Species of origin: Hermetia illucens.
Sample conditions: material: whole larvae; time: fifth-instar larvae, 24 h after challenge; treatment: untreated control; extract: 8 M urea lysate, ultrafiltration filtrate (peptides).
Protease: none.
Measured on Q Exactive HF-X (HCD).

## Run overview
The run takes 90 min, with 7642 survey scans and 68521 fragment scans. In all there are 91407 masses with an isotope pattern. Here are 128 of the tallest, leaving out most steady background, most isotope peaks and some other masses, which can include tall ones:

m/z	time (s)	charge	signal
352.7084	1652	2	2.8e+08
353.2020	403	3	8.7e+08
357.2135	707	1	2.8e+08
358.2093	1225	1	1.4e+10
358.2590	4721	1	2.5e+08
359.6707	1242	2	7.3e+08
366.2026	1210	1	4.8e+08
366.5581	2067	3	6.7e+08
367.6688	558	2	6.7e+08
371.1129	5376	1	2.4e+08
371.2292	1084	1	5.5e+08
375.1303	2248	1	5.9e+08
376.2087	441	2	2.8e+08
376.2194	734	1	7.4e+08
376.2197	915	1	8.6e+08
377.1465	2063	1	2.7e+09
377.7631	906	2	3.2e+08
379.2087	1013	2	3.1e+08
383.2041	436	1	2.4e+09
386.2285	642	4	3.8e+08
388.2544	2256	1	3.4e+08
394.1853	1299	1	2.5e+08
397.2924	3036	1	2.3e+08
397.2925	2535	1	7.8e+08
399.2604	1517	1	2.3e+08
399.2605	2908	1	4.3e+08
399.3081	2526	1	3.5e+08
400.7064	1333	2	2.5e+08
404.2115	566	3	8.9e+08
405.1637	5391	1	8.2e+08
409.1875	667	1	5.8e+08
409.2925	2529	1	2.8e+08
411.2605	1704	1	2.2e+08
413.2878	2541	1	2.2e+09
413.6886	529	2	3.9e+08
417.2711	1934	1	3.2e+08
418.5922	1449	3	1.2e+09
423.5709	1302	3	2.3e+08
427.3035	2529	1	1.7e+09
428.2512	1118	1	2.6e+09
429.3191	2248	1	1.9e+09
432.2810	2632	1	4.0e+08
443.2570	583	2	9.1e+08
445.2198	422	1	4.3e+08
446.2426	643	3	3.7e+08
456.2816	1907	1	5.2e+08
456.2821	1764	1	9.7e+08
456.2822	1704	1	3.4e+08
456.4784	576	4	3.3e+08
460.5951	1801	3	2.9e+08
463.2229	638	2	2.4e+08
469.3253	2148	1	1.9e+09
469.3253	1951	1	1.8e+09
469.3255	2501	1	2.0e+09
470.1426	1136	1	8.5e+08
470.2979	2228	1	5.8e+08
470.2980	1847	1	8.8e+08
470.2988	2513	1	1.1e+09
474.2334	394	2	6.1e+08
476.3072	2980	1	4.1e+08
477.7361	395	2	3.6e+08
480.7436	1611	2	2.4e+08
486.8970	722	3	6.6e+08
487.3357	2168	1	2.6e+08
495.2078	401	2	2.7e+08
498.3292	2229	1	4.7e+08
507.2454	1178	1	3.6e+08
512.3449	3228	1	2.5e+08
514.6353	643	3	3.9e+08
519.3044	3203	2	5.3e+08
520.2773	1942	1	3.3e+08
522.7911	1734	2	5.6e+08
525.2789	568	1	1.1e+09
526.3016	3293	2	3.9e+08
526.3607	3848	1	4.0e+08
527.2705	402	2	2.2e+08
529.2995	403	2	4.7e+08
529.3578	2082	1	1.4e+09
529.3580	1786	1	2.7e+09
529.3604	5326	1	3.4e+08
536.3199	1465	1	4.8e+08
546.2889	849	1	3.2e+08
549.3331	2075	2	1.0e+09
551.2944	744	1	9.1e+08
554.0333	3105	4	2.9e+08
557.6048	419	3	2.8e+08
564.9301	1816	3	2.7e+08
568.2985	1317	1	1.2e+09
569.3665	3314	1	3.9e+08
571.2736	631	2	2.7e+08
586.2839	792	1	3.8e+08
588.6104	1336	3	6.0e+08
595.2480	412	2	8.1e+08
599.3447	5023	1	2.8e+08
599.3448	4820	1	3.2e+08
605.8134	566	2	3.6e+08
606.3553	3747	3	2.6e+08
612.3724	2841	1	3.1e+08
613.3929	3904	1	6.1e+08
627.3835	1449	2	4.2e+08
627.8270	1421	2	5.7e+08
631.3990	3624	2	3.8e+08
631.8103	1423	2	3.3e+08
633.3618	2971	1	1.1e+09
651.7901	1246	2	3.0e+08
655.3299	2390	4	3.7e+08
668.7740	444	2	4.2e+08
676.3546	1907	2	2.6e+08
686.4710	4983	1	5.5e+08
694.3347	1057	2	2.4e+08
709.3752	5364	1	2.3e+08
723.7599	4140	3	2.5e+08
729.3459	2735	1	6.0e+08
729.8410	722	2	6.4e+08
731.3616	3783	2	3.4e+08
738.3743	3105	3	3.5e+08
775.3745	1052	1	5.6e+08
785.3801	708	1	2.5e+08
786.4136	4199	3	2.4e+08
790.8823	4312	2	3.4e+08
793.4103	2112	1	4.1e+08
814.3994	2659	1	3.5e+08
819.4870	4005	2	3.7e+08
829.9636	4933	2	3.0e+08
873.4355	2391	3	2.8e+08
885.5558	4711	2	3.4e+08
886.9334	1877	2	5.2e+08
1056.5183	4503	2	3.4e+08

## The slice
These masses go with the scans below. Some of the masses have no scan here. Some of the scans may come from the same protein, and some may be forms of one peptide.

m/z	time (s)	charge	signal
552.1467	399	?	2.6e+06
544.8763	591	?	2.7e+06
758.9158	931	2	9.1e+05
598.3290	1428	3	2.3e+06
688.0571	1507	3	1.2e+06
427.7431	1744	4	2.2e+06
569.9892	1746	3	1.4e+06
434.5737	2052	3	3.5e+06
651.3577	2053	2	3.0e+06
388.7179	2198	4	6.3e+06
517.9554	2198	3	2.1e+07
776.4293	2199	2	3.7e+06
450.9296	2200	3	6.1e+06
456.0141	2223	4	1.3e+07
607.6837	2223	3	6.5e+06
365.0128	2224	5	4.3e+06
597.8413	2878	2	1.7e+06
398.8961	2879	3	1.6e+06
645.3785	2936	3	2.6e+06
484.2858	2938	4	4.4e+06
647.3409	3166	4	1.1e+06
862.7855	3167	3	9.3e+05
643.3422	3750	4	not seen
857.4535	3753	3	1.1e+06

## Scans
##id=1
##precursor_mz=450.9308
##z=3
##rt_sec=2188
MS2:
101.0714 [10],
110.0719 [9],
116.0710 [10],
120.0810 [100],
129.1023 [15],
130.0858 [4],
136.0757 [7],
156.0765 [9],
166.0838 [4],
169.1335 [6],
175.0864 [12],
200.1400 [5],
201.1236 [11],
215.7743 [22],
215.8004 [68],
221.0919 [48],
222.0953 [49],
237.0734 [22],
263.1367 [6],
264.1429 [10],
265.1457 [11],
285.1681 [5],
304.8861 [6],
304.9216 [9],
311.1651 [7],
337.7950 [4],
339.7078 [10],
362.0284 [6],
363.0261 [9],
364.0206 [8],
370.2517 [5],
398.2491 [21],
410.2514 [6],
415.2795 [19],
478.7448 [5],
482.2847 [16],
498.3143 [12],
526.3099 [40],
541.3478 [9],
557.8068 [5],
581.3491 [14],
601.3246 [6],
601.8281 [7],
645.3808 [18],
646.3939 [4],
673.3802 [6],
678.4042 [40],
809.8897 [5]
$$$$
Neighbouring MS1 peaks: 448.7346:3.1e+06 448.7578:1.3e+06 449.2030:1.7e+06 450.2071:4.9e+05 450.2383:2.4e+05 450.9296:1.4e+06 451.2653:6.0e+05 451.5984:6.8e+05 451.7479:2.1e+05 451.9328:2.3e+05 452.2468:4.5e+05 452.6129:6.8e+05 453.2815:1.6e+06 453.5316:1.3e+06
Peak annotations:
120.0810,imm(F)
526.3099,b5
678.4042,y6
398.2491,b4
645.3808,a6
482.2847,y4
581.3491,y5
498.3143,a5
101.0714,imm(Q)
339.7078,y6^2
110.0719,imm(H)
156.0765,y1
673.3802,b6
410.2514,int(PVGR)
285.1681,b3
Call: RAGLQFPVGRIH
Conf.: 99%
Runners-up: none close
Source protein: Histone H2A (HERILL_LOCUS13996, A0A7R8YZI2)

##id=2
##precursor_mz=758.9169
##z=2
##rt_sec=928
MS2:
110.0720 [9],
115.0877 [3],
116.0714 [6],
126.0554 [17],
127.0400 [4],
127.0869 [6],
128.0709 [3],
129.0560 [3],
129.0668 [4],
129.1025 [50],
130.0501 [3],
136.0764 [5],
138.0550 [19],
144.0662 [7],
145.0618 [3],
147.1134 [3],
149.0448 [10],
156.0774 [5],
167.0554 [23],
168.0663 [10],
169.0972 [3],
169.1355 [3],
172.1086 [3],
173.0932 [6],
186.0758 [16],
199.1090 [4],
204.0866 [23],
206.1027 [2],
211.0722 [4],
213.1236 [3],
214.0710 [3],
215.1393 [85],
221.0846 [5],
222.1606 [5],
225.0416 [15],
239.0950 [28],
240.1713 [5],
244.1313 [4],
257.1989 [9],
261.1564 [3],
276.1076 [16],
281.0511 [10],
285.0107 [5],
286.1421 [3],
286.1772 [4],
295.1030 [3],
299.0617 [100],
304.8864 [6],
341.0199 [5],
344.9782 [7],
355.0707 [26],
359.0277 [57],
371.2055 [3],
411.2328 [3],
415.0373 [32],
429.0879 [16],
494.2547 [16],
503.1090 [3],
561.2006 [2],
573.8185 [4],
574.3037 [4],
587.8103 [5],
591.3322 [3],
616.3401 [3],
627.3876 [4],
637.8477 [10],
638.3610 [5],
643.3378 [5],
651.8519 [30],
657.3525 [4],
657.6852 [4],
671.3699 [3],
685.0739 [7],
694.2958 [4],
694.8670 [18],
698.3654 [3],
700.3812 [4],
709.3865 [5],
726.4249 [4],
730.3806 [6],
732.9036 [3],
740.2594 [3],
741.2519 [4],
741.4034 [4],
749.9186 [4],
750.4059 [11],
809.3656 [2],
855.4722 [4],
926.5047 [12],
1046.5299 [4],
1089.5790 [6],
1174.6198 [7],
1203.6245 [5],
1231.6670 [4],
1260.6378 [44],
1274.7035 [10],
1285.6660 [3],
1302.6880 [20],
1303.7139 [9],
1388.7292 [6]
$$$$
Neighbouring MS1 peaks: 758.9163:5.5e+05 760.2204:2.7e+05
Peak annotations:
215.1393,y2
1260.6378,y13
651.8519,b13^2
1302.6880,b13
694.8670,y14^2
926.5047,y10
750.4059,prec-NH3^2
1274.7035,a13
257.1989,b2
1174.6198,b11
1388.7292,y14
1089.5790,y11
136.0764,imm(Y)
709.3865,y8-NH3
1203.6245,y12
643.3378,b13-NH3^2
240.1713,b2-NH3
587.8103,b11^2
286.1772,y3
700.3812,b14^2
855.4722,y9
749.9186,prec-H2O^2
726.4249,y8
574.3037,b5-NH3
1231.6670,b12
616.3401,b12^2
411.2328,b4-NH3
1285.6660,b13-NH3
591.3322,b5
Call: KKGNYAERVGAGAPV
Conf.: 99%
Runners-up: none close
Source protein: Histone H2A (HERILL_LOCUS13996, A0A7R8YZI2)

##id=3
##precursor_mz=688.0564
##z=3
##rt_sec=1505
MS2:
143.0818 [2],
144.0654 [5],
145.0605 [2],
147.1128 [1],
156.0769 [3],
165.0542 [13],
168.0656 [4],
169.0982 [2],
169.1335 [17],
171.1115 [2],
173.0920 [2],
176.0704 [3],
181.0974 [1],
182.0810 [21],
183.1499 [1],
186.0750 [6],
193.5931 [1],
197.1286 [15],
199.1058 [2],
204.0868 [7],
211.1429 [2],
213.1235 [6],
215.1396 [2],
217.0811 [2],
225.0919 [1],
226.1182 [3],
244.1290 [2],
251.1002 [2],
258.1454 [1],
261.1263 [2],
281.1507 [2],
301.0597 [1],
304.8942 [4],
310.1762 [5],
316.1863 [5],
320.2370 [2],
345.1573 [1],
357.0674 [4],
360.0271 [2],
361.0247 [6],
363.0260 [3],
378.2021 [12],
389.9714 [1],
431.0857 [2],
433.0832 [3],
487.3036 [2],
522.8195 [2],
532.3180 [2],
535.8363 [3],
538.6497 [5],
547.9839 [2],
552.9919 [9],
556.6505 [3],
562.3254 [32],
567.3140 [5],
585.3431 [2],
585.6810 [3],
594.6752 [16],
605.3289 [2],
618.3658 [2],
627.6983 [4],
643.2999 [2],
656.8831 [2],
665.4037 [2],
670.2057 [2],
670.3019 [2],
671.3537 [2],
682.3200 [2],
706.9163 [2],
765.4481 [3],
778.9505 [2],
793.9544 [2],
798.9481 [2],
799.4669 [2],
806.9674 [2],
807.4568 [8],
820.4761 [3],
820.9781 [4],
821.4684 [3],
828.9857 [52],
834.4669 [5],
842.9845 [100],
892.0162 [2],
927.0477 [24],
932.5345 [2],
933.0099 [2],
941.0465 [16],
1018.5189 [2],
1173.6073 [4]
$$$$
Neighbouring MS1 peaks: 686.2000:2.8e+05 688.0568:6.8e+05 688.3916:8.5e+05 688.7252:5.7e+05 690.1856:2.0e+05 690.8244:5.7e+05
Peak annotations:
842.9845,b16^2
182.0810,y1
941.0465,b18^2
378.2021,y3
807.4568,b15^2
834.4669,b16-NH3^2
226.1182,int(GAP)
1018.5189,y10
798.9481,b15-NH3^2
778.9505,b14^2
656.8831,b11-NH3^2
932.5345,b18-NH3^2
522.8195,b9^2
487.3036,b8^2
320.2370,b5^2
281.1507,y2
Call: RLLKKGNYAERVGAGAPVY
Conf.: 99%
Runners-up: none close
Source protein: Histone H2A (HERILL_LOCUS13996, A0A7R8YZI2)

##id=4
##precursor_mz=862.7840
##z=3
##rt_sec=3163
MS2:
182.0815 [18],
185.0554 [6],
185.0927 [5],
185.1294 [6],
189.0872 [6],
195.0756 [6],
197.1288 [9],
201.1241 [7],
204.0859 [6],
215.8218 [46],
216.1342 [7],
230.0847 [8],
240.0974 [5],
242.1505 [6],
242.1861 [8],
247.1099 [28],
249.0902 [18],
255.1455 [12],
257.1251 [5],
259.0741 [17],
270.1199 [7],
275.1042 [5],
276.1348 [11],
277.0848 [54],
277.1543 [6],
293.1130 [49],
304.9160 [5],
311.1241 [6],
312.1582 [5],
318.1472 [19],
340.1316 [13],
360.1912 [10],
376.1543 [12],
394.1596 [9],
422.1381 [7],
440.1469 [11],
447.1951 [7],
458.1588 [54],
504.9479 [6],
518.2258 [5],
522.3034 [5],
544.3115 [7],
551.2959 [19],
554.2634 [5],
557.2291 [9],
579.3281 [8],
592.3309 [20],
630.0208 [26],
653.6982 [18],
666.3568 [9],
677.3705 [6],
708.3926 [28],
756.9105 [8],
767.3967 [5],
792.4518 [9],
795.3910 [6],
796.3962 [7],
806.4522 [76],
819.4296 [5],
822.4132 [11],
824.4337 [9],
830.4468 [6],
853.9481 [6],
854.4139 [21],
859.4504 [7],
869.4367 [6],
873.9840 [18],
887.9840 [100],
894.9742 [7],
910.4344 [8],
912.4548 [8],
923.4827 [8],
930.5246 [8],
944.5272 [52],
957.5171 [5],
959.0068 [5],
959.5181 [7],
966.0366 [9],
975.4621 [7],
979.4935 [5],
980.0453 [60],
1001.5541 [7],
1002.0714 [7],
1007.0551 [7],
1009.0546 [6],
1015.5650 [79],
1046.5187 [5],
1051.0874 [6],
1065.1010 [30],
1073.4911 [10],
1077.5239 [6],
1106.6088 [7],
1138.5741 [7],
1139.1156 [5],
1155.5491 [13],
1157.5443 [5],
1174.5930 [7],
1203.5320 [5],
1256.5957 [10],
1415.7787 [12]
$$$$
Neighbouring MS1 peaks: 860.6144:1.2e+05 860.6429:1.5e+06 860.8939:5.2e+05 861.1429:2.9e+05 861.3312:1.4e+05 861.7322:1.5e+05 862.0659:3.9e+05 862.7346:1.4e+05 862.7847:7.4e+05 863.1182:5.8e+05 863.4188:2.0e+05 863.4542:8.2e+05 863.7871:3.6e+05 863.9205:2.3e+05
Peak annotations:
887.9840,b17^2
1015.5650,b20^2
806.4522,b16^2
980.0453,b19^2
277.0848,int(M[Oxidation]E)
458.1588,y3
944.5272,b18^2
293.1130,y2-H2O
1065.1010,b21^2
708.3926,b14^2
247.1099,int(VM[Oxidation])
318.1472,int(AVM[Oxidation])
182.0815,y1
249.0902,int(M[Oxidation]E-CO)
259.0741,int(M[Oxidation]E-H2O)
376.1543,int(VM[Oxidation]E)
1415.7787,b14
440.1469,y3-H2O
360.1912,int(PVY)
197.1288,int(PV)
557.2291,y4
394.1596,y3-CH4SO
242.1861,b2
1007.0551,b20-NH3^2
544.3115,int(PVYLA)
447.1951,int(AVM[Oxidation]E)
277.1543,int(YL)
242.1505,int(AAV)
185.1294,int(LA)
311.1241,y2
257.1251,int(GAGA)
Call: LKKGNYAERVGAGAPVYLAAVM[Oxidation]EY
Conf.: 90%
Runners-up: none close
Source protein: Histone H2A (HERILL_LOCUS13996, A0A7R8YZI2)

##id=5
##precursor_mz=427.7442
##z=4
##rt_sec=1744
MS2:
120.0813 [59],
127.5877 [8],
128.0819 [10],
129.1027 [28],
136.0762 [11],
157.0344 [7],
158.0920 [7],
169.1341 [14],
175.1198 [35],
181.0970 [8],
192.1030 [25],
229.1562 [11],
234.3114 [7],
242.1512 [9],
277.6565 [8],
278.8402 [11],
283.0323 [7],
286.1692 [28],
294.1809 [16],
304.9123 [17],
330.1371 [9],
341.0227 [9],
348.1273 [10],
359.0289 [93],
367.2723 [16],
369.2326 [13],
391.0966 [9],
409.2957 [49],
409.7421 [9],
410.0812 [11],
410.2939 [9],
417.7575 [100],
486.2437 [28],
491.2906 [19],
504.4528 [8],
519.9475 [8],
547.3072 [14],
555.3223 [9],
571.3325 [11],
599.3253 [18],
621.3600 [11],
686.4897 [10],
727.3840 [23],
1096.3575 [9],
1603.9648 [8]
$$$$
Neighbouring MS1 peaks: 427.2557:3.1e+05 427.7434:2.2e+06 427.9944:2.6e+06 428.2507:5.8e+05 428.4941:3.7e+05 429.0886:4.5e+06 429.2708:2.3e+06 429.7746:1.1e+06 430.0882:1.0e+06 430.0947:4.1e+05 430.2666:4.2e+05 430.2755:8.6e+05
Peak annotations:
417.7575,y7^2
120.0813,imm(F)
175.1198,y1
486.2437,b5
727.3840,b7
491.2906,y8^2
599.3253,b6
369.2326,y6^2
571.3325,a6
278.8402,y7^3
621.3600,y5-NH3
242.1512,int(AGL)
555.3223,y9^2
158.0920,y1-NH3
Call: SNRAGLQFPVGRIHR
Conf.: 90%
Runners-up: none close
Source protein: Histone H2A (HERILL_LOCUS13996, A0A7R8YZI2)

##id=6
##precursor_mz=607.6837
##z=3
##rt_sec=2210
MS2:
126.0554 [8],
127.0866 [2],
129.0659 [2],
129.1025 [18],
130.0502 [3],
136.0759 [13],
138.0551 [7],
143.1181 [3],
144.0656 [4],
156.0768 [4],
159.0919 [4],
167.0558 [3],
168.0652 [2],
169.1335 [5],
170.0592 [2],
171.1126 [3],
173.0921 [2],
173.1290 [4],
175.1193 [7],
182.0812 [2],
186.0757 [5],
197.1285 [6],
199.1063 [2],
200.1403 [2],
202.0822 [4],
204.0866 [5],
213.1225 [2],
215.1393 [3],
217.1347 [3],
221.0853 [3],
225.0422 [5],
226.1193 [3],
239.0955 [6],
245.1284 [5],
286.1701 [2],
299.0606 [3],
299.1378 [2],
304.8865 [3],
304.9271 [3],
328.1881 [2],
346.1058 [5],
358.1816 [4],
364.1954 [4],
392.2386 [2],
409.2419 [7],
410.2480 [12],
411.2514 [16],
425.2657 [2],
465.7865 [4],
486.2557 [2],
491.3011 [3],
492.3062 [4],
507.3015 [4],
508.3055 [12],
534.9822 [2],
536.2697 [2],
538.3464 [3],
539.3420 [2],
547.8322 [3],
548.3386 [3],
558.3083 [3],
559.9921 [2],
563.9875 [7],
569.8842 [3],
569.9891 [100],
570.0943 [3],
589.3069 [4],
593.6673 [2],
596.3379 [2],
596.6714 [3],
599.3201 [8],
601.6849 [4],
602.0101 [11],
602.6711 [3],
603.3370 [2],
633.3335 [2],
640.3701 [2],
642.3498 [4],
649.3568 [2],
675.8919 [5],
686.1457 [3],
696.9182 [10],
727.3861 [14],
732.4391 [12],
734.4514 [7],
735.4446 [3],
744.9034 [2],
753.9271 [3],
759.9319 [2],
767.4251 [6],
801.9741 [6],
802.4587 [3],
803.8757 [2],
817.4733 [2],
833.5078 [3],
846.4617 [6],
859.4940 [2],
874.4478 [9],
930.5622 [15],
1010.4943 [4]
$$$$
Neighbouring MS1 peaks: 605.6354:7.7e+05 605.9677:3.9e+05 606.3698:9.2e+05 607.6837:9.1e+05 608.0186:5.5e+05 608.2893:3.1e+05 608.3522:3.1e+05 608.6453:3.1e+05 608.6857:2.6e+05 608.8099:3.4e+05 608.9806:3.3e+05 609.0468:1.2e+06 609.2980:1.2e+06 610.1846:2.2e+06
Against scan 5, the neutral mass is about 113.08 Da heavier. Recurring here: that scan's b6 and b7. Shifted by that mass, divided by the ion's charge: that scan's y8^2 to 547.8322 (y9^2 here).
Peak annotations:
930.5622,y8-NH3
727.3861,b7
732.4391,y13^2
410.2480,int(PVGR)
602.0101,prec-NH3^3
696.9182,y12^2
874.4478,b8
599.3201,b6
734.4514,y6-NH3
767.4251,b14^2
846.4617,a8
801.9741,y14-NH3^2
465.7865,y8-NH3^2
358.1816,b3
601.6849,prec-H2O^3
642.3498,b12^2
364.1954,b7^2
202.0822,b2
833.5078,y7-NH3
538.3464,y4
548.3386,y9^2 iso1
547.8322,y9^2
425.2657,y3
603.3370,y10-NH3^2
486.2557,b9^2
Call: SNRAGLQFPVGRIHRL
Conf.: 99%
Runners-up: none close
Source protein: Histone H2A (HERILL_LOCUS13996, A0A7R8YZI2)

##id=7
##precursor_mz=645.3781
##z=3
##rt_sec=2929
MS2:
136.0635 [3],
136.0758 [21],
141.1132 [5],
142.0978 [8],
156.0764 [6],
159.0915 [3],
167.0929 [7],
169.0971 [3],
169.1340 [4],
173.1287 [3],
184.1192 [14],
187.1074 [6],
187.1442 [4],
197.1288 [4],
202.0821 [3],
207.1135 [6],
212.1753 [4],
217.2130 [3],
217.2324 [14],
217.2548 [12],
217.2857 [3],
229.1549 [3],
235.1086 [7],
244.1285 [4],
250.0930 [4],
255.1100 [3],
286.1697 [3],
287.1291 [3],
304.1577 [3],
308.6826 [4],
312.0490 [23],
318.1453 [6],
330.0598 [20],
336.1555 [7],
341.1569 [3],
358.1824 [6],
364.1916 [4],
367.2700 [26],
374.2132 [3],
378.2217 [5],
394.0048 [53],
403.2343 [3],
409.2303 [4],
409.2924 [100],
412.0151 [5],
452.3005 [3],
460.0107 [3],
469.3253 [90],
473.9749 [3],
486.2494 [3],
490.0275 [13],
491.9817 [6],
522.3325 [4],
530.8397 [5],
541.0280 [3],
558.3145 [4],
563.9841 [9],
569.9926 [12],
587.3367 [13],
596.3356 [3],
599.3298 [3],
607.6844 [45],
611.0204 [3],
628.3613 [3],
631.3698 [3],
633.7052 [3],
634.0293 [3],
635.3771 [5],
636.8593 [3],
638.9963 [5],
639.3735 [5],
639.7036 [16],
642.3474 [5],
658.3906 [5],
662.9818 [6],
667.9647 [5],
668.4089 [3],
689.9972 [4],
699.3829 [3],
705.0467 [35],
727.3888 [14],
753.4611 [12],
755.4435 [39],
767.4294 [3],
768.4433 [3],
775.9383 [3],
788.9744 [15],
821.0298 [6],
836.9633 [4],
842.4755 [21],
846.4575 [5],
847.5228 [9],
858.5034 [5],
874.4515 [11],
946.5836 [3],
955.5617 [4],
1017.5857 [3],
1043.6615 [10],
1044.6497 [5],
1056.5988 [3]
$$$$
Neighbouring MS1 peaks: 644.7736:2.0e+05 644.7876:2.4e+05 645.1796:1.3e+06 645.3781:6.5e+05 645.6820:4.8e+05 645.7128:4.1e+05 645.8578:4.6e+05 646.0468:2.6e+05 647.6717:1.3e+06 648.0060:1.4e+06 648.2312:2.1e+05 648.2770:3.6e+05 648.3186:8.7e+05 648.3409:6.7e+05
Against scan 6, this peptide measures about 113.08 Da heavier. Recurring here: scan 6's b2, b3, b6, b7, b7^2, b8, b12^2 and b14^2. Moved by the same mass, divided by the ion's charge: that scan's y12^2 to 753.4611 (y13^2 here), y13^2 to 788.9744 (y14^2 here).
Peak annotations:
639.7036,prec-NH3^3
788.9744,y14^2
727.3888,b7
753.4611,y13^2
874.4515,b8
1043.6615,y9-NH3
847.5228,y7-NH3
235.1086,b5-NH3^2
358.1824,b3
642.3474,b12^2
846.4575,a8
639.3735,prec-H2O^3
858.5034,y15-NH3^2
530.8397,y9^2
522.3325,y9-NH3^2
836.9633,b15-NH3^2
364.1916,b7^2
599.3298,b6
946.5836,y8-NH3
341.1569,b3-NH3
668.4089,y11^2
202.0821,b2
767.4294,b14^2
486.2494,b5
Call: SNRAGLQFPVGRIHRLL
Conf.: 99%
Runners-up: none close
Source protein: Histone H2A (HERILL_LOCUS13996, A0A7R8YZI2)

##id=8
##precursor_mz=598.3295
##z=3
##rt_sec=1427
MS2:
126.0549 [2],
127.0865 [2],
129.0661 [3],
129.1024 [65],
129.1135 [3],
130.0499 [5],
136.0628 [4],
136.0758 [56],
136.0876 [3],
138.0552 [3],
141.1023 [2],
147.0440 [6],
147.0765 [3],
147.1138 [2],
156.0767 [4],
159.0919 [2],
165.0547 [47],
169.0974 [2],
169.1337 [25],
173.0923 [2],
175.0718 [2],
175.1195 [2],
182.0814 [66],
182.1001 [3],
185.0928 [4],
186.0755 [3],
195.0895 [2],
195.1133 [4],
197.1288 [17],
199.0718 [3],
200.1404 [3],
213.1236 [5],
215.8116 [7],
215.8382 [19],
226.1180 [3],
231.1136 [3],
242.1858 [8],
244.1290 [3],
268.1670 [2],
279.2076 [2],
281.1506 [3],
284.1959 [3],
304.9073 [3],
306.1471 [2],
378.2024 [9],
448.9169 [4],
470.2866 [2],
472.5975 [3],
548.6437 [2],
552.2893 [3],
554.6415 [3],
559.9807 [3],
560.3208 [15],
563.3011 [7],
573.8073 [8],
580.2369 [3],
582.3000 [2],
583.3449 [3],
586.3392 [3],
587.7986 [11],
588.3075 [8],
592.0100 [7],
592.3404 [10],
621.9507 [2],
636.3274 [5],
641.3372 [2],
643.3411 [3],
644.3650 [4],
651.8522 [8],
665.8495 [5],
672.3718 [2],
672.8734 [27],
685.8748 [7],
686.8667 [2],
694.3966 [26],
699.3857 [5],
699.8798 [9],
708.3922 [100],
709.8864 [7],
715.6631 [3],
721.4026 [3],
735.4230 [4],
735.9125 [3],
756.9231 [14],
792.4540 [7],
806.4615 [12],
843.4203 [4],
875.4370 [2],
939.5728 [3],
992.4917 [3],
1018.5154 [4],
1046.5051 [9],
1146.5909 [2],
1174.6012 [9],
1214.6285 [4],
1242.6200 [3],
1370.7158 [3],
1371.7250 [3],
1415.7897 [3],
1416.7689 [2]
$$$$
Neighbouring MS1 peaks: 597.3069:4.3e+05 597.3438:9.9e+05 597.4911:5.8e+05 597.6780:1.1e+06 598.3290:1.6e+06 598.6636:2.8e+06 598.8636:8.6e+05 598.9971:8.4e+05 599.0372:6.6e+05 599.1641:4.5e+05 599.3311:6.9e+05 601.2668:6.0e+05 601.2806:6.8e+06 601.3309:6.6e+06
Against scan 3, this peptide measures about 269.18 Da lighter. Recurring here: scan 3's y1, y2, y3 and y10. Shifted by that mass, divided by the ion's charge: that scan's b14^2 to 644.3650 (b12^2 here), b15^2 to 672.8734 (b13^2 here), b16^2 to 708.3922 (b14^2 here), b18^2 to 806.4615 (b16^2 here).
Peak annotations:
708.3922,b14^2
182.0814,y1
136.0758,imm(Y)
672.8734,b13^2
756.9231,b15^2
806.4615,b16^2
699.8798,b14-NH3^2
378.2024,y3
242.1858,b2
699.3857,b14-H2O^2
644.3650,b12^2
1018.5154,y10
281.1506,y2
129.1135,imm(R)
226.1180,int(GAP)
1415.7897,b14
268.1670,int(APV)
Call: LKKGNYAERVGAGAPVY
Conf.: 90%
Runners-up: none close
Source protein: Histone H2A (HERILL_LOCUS13996, A0A7R8YZI2)

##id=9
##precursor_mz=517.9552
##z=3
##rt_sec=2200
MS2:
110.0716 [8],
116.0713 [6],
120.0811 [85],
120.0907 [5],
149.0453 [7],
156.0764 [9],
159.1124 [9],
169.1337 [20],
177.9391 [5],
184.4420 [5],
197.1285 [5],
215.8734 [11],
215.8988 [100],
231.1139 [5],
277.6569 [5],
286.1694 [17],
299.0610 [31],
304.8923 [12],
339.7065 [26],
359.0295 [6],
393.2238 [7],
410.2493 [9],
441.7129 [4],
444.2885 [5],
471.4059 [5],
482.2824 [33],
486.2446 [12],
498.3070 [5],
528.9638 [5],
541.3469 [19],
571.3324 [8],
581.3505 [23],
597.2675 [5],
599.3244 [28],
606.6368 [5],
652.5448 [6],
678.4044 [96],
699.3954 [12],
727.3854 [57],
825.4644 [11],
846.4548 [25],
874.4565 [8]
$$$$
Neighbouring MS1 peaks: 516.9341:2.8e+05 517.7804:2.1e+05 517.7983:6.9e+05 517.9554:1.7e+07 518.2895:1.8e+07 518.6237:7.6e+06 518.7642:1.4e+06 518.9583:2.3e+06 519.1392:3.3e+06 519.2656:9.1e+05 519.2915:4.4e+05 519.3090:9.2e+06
Compared with scan 5, the neutral mass is about 156.10 Da lighter. Shared peaks include that scan's b5, b6 and b7. Shifted by that mass, divided by the ion's charge: scan 5's y7^2 to 339.7065 (y6^2 here).
Peak annotations:
678.4044,y6
120.0811,imm(F)
727.3854,b7
482.2824,y4
599.3244,b6
339.7065,y6^2
846.4548,a8
581.3505,y5
169.1337,int(PV-CO)
486.2446,b5
825.4644,y7
156.0764,y1
410.2493,int(PVGR)
571.3324,a6
874.4565,b8
110.0716,imm(H)
197.1285,int(PV)
Call: SNRAGLQFPVGRIH
Conf.: 99%
Runners-up: none close
Source protein: Histone H2A (HERILL_LOCUS13996, A0A7R8YZI2)

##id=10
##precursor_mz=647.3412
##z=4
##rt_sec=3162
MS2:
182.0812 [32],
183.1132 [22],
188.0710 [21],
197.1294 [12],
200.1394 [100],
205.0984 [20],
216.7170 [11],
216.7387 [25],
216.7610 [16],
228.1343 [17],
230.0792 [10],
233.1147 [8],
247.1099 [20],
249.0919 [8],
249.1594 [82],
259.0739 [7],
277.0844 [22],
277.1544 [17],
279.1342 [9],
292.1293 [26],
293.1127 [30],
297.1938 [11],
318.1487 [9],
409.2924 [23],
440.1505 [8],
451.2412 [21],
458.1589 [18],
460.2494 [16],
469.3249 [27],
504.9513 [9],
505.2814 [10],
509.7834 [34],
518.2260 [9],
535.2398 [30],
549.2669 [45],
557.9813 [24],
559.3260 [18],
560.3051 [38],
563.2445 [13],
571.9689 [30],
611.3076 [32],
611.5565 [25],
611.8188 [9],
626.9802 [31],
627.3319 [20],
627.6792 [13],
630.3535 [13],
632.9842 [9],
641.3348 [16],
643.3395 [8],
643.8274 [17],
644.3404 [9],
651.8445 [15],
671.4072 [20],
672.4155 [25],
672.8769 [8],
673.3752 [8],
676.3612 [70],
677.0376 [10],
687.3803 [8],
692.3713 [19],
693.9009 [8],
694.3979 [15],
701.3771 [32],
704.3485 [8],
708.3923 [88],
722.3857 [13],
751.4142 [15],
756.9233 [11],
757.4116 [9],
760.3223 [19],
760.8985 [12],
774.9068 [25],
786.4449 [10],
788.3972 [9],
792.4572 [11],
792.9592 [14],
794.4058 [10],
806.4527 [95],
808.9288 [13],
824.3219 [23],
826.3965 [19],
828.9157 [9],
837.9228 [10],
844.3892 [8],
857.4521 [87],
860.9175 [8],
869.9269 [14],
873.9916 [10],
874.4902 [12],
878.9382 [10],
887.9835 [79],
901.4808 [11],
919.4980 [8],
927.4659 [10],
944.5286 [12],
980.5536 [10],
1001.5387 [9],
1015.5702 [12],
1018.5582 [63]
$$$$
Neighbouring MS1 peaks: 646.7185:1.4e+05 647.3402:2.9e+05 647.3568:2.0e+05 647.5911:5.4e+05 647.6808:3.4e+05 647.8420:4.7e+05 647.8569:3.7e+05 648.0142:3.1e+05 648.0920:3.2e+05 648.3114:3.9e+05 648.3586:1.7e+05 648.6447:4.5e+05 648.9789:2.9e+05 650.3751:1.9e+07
Same neutral mass as scan 4, at another charge and at about the same time. Recurring here: that scan's b14^2, b16^2, b17^2, b18^2, b20^2, y1 and y3.
Peak annotations:
806.4527,b16^2
708.3923,b14^2
887.9835,b17^2
182.0812,y1
293.1127,y2-H2O
409.2924,b4-H2O
458.1589,y3
228.1343,int(VGA)
944.5286,b18^2
1015.5702,b20^2
756.9233,b15^2
505.2814,b15^3 iso1
318.1487,int(AVM[Oxidation])
504.9513,b15^3
673.3752,b13^2 iso1
440.1505,y3-H2O
687.3803,b6-NH3
672.8769,b13^2
Call: LKKGNYAERVGAGAPVYLAAVM[Oxidation]EY
Conf.: 90%
Runners-up: none close
Source protein: Histone H2A (HERILL_LOCUS13996, A0A7R8YZI2)

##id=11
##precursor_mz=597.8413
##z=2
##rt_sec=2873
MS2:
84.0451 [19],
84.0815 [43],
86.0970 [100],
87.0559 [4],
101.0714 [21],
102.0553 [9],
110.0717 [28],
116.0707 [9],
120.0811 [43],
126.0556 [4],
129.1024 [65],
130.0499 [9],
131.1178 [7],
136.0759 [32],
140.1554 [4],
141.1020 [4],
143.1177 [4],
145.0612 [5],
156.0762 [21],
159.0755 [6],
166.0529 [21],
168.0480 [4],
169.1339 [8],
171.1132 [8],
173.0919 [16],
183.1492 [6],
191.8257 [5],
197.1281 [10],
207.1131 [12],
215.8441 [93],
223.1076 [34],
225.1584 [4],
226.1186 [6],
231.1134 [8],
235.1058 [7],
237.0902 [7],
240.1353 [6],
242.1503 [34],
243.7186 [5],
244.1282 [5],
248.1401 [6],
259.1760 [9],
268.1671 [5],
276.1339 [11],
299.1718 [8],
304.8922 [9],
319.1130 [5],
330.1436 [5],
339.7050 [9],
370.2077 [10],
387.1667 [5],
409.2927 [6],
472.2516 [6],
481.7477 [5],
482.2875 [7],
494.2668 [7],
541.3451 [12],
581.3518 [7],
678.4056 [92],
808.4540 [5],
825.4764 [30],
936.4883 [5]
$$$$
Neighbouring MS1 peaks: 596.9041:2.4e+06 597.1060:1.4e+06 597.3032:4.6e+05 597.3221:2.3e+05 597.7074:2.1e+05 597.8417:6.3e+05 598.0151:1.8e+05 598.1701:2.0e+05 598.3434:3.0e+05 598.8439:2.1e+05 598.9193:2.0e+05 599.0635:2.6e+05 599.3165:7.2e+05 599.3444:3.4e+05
Against scan 1, the neutral mass is about 156.10 Da lighter. The peaks in common include scan 1's y1, y4, y5, y6 and y6^2. Shifted by that mass: that scan's b4 to 242.1503 (b3 here), b5 to 370.2077 (b4 here).
Peak annotations:
86.0970,imm(L/I)
678.4056,y6
120.0811,imm(F)
242.1503,b3
825.4764,y7
110.0717,imm(H)
101.0714,a2
156.0762,y1
84.0451,imm(Q-NH3)
276.1339,int(QF)
370.2077,b4
197.1281,int(PV)
339.7050,y6^2
299.1718,int(GLQ)
169.1339,int(PV-CO)
171.1132,int(GL)
482.2875,y4
581.3518,y5
248.1401,int(QF-CO)
808.4540,y7-NH3
936.4883,y8-NH3
143.1177,int(GL-CO)
Call: AGLQFPVGRIH
Conf.: 95%
Runners-up: none close
Source protein: Histone H2A (HERILL_LOCUS13996, A0A7R8YZI2)

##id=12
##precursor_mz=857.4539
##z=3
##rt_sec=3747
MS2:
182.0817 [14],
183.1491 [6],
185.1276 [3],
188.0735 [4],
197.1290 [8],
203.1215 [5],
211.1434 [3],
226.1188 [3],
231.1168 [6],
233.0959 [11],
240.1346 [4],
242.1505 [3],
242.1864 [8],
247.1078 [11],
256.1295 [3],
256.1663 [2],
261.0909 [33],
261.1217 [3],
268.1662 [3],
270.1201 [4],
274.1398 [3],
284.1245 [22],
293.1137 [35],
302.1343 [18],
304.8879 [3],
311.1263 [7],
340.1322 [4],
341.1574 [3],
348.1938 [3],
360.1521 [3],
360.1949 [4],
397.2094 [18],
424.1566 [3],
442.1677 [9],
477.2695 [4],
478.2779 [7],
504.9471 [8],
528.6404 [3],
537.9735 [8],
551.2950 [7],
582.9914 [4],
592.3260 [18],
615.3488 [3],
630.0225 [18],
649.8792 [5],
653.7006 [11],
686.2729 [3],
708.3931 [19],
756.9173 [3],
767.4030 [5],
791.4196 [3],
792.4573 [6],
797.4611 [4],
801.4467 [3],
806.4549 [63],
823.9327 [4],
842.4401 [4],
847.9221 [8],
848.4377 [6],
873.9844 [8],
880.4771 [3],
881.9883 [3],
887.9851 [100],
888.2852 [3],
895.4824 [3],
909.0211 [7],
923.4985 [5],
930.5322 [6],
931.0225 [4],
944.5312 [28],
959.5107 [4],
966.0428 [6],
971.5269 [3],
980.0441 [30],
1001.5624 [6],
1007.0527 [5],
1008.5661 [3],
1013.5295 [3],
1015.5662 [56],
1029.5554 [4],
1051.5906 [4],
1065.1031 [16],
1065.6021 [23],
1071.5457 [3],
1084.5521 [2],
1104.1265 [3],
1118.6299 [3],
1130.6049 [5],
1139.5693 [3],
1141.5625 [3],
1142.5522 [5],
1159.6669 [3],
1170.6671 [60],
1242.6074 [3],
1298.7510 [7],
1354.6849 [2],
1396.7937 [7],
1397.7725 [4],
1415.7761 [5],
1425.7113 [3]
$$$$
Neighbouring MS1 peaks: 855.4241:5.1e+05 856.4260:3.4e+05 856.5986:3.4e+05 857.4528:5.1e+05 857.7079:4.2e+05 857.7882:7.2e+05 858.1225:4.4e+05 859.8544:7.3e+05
Against scan 4, the neutral mass is about 15.99 Da lighter. The peaks in common include that scan's b16^2, b17^2, b18^2, b19^2, b20^2, b21^2, y1 and y2. Moved by the same mass: scan 4's y3 to 442.1677.
Peak annotations:
887.9851,b17^2
806.4549,b16^2
1015.5662,b20^2
293.1137,y2-H2O
261.0909,int(ME)
980.0441,b19^2
944.5312,b18^2
1065.6021,b21^2 iso1
708.3931,b14^2
1065.1031,b21^2
182.0817,y1
233.0959,int(ME-CO)
442.1677,y3
242.1864,b2
197.1290,int(PV)
311.1263,y2
231.1168,int(VM)
1130.6049,b22^2
1415.7761,b14
203.1215,int(VM-CO)
1007.0527,b20-NH3^2
1397.7725,b14-H2O
360.1949,int(PVY)
797.4611,b16-H2O^2
424.1566,y3-H2O
185.1276,int(LA)
971.5269,b19-NH3^2
242.1505,int(AAV)
615.3488,int(PVYLAA)
268.1662,int(APV)
1159.6669,b10
348.1938,int(YLA)
756.9173,b15^2
226.1188,int(GAP)
1354.6849,y13
256.1663,int(LAA)
Call: LKKGNYAERVGAGAPVYLAAVMEY
Conf.: 99%
Runners-up: none close
Source protein: Histone H2A (HERILL_LOCUS13996, A0A7R8YZI2)

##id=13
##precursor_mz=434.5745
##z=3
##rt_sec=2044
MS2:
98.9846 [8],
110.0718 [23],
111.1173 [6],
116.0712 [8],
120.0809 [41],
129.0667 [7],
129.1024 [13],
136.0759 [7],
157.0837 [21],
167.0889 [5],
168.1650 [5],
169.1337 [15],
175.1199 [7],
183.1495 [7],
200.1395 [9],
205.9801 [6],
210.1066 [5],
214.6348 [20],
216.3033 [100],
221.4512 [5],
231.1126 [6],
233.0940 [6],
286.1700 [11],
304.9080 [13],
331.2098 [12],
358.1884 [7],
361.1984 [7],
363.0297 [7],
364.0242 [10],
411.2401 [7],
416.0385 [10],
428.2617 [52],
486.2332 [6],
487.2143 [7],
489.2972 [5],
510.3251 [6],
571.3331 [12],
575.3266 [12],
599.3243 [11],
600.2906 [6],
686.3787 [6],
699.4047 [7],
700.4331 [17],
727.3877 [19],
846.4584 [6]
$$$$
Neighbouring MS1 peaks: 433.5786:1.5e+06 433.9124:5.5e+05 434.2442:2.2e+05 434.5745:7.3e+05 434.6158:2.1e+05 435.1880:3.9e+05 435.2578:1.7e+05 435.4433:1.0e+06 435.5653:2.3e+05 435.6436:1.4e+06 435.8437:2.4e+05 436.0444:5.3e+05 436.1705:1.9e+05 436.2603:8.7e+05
Against scan 9, this peptide measures about 250.14 Da lighter. Shared peaks include that scan's b5, b6 and b7. Moved by the same mass, divided by the ion's charge: scan 9's y5 to 331.2098 (y3 here), y6 to 428.2617 (y4 here), y6^2 to 214.6348 (y4^2 here), y7 to 575.3266 (y5 here).
Peak annotations:
428.2617,y4
120.0809,imm(F)
214.6348,y4^2
727.3877,b7
331.2098,y3
571.3331,a6
575.3266,y5
599.3243,b6
358.1884,b3
175.1199,y1
411.2401,y4-NH3
486.2332,b5
Call: SNRAGLQFPVGR
Conf.: 99%
Runners-up: none close
Source protein: Histone H2A (HERILL_LOCUS13996, A0A7R8YZI2)

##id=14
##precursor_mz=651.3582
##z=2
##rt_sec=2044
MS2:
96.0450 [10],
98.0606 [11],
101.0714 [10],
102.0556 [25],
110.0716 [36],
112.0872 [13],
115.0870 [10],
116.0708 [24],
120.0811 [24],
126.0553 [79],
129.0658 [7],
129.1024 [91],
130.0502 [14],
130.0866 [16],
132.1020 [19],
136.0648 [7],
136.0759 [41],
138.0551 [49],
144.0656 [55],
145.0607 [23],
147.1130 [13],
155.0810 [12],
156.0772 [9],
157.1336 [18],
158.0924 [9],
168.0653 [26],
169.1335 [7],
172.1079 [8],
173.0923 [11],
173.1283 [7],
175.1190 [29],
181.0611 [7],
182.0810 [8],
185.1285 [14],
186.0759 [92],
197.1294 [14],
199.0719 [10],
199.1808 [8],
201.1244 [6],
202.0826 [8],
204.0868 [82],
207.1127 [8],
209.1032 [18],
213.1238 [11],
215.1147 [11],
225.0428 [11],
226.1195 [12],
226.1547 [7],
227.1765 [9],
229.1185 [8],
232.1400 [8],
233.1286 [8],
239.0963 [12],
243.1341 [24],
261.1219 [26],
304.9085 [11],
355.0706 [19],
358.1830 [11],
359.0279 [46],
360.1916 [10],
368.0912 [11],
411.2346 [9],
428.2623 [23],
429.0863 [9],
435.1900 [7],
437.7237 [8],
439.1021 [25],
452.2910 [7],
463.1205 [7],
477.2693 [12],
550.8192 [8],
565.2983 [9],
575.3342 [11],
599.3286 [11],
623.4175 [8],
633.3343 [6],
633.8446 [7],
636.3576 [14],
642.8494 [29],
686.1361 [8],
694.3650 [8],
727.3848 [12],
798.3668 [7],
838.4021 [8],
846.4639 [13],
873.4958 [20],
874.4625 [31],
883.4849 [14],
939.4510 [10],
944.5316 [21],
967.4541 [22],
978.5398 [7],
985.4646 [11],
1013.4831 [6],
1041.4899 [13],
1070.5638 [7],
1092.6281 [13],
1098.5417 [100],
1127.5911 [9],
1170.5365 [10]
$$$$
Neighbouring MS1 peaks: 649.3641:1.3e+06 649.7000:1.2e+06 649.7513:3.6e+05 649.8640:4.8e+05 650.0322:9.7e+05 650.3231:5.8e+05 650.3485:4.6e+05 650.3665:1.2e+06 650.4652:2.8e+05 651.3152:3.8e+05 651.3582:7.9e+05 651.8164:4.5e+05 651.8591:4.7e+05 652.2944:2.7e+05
Same neutral mass as scan 13, in a different charge state and at about the same time. The peaks in common include scan 13's b3, b6, b7, y1, y4 and y5.
Peak annotations:
874.4625,b8
642.8494,prec-NH3^2
175.1190,y1
120.0811,imm(F)
428.2623,y4
944.5316,y9
873.4958,y8
112.0872,imm(R-NH3)
846.4639,a8
727.3848,b7
358.1830,b3
575.3342,y5
599.3286,b6
215.1147,y2-NH3
101.0714,imm(Q)
1127.5911,b11
158.0924,y1-NH3
411.2346,y4-NH3
202.0826,b2
550.8192,y10^2
232.1400,y2
1070.5638,b10
Call: SNRAGLQFPVGR
Conf.: 99%
Runners-up: none close
Source protein: Histone H2A (HERILL_LOCUS13996, A0A7R8YZI2)

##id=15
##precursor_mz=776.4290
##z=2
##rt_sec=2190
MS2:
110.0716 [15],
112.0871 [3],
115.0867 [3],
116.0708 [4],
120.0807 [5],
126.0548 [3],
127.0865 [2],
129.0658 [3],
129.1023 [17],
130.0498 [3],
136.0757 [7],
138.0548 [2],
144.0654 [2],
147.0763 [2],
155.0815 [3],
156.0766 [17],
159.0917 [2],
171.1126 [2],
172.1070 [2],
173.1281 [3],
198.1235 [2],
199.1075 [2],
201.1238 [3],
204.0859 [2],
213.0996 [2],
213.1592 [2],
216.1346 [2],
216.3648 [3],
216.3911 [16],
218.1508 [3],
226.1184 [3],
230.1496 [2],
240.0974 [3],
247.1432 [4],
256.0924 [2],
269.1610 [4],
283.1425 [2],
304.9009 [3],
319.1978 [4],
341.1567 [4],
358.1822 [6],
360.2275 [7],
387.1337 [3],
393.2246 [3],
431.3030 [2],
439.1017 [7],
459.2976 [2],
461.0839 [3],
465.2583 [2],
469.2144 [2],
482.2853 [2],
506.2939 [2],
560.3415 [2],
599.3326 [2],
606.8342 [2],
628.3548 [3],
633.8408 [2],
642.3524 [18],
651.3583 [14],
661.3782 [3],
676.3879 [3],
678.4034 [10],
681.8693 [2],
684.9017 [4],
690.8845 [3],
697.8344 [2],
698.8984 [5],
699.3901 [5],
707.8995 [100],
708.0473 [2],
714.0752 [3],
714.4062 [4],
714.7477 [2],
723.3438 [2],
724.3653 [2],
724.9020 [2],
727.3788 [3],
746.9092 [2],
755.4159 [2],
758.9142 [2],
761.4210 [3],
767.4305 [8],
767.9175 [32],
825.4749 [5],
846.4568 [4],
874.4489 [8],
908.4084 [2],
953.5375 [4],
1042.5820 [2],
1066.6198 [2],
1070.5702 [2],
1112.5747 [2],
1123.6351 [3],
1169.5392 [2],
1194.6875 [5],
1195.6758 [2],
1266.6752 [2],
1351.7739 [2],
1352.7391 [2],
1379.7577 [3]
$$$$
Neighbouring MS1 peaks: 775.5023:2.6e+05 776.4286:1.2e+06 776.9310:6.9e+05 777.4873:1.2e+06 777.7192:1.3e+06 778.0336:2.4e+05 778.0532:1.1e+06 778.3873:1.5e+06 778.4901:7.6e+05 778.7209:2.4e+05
Same neutral mass as scan 9, at another charge and at about the same time. Recurring here: that scan's b6, b7, b8, y1, y4, y6 and y7.
Peak annotations:
767.9175,prec-NH3^2
642.3524,b12^2
156.0766,y1
110.0716,imm(H)
678.4034,y6
874.4489,b8
767.4305,prec-H2O^2
358.1822,b3
1194.6875,y11
120.0807,imm(F)
698.8984,b13^2
699.3901,a7
825.4749,y7
269.1610,y2
953.5375,y8
846.4568,a8
341.1567,b3-NH3
727.3788,b7
1123.6351,y10
112.0871,imm(R-NH3)
1379.7577,b13-NH3
661.3782,y6-NH3
1266.6752,b12-NH3
1070.5702,b10
599.3326,b6
1042.5820,a10
633.8408,b12-NH3^2
482.2853,y4
469.2144,b5-NH3
1066.6198,y9
465.2583,y4-NH3
Call: SNRAGLQFPVGRIH
Conf.: 99%
Runners-up: none close
Source protein: Histone H2A (HERILL_LOCUS13996, A0A7R8YZI2)

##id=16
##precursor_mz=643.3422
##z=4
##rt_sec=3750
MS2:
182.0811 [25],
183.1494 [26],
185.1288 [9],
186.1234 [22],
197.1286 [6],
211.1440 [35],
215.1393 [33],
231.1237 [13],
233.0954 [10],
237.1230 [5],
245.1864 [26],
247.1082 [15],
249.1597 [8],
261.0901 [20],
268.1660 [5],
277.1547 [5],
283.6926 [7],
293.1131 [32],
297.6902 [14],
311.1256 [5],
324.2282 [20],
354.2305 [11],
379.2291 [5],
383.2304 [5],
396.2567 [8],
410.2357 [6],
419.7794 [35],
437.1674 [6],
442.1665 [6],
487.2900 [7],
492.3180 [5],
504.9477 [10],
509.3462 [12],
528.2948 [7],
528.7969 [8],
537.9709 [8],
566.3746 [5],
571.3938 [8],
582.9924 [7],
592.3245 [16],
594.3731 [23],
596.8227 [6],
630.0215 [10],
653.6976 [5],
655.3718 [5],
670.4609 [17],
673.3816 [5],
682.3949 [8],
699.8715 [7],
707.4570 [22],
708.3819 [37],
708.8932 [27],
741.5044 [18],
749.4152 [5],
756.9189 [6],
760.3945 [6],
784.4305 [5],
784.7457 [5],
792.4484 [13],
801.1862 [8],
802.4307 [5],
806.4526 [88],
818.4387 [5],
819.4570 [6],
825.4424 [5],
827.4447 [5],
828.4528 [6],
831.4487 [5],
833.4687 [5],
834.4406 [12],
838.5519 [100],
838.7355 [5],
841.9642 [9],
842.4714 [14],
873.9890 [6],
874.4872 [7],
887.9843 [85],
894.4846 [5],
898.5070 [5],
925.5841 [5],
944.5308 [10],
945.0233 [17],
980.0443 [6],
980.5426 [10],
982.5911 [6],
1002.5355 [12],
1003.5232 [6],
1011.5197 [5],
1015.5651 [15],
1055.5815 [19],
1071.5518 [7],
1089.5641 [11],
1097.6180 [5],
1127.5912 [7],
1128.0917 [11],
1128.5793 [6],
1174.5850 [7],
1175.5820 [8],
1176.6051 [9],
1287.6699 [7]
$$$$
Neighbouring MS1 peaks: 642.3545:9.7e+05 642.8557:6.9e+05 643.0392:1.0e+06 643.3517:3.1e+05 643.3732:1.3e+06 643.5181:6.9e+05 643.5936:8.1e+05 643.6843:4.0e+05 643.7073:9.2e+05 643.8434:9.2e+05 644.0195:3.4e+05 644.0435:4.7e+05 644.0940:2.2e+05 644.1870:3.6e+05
The same neutral mass as scan 12, in a different charge state and at about the same time. Shared peaks include scan 12's b16^2, b17^2, b18^2, b19^2, b20^2, y1, y2 and y3.
Peak annotations:
806.4526,b16^2
887.9843,b17^2
293.1131,y2-H2O
182.0811,y1
592.3245,b17^3
1015.5651,b20^2
504.9477,b15^3
944.5308,b18^2
630.0215,b18^3
980.5426,b19^2 iso1
537.9709,b16^3
699.8715,b14-NH3^2
980.0443,b19^2
442.1665,y3
756.9189,b15^2
268.1660,int(APV)
653.6976,b19^3
311.1256,y2
Call: LKKGNYAERVGAGAPVYLAAVMEY
Conf.: 90%
Runners-up: none close
Source protein: Histone H2A (HERILL_LOCUS13996, A0A7R8YZI2)

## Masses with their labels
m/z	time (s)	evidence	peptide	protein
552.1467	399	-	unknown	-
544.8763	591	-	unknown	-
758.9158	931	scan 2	KKGNYAERVGAGAPV	Histone H2A (A0A7R8YZI2)
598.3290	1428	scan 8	LKKGNYAERVGAGAPVY	Histone H2A (A0A7R8YZI2)
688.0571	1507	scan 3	RLLKKGNYAERVGAGAPVY	Histone H2A (A0A7R8YZI2)
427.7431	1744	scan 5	SNRAGLQFPVGRIHR	Histone H2A (A0A7R8YZI2)
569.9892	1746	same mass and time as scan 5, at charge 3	SNRAGLQFPVGRIHR	Histone H2A (A0A7R8YZI2)
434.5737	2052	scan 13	SNRAGLQFPVGR	Histone H2A (A0A7R8YZI2)
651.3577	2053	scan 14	SNRAGLQFPVGR	Histone H2A (A0A7R8YZI2)
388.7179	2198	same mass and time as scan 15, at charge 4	SNRAGLQFPVGRIH	Histone H2A (A0A7R8YZI2)
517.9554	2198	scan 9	SNRAGLQFPVGRIH	Histone H2A (A0A7R8YZI2)
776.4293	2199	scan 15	SNRAGLQFPVGRIH	Histone H2A (A0A7R8YZI2)
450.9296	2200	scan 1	RAGLQFPVGRIH	Histone H2A (A0A7R8YZI2)
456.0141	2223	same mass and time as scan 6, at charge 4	SNRAGLQFPVGRIHRL	Histone H2A (A0A7R8YZI2)
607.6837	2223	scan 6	SNRAGLQFPVGRIHRL	Histone H2A (A0A7R8YZI2)
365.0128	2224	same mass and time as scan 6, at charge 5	SNRAGLQFPVGRIHRL	Histone H2A (A0A7R8YZI2)
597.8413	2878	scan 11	AGLQFPVGRIH	Histone H2A (A0A7R8YZI2)
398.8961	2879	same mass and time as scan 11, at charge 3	AGLQFPVGRIH	Histone H2A (A0A7R8YZI2)
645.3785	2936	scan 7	SNRAGLQFPVGRIHRLL	Histone H2A (A0A7R8YZI2)
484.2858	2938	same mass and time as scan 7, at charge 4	SNRAGLQFPVGRIHRLL	Histone H2A (A0A7R8YZI2)
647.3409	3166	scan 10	LKKGNYAERVGAGAPVYLAAVM[Oxidation]EY	Histone H2A (A0A7R8YZI2)
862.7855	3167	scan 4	LKKGNYAERVGAGAPVYLAAVM[Oxidation]EY	Histone H2A (A0A7R8YZI2)
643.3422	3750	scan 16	LKKGNYAERVGAGAPVYLAAVMEY	Histone H2A (A0A7R8YZI2)
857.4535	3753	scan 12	LKKGNYAERVGAGAPVYLAAVMEY	Histone H2A (A0A7R8YZI2)

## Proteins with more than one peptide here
- Scans 1, 2, 3, 4, 5, 6, 7, 8, 9, 10, 11, 12, 13, 14, 15 and 16: 11 peptides of Histone H2A (HERILL_LOCUS13996, A0A7R8YZI2). These scans cover residues 18-57 of its 124 residues.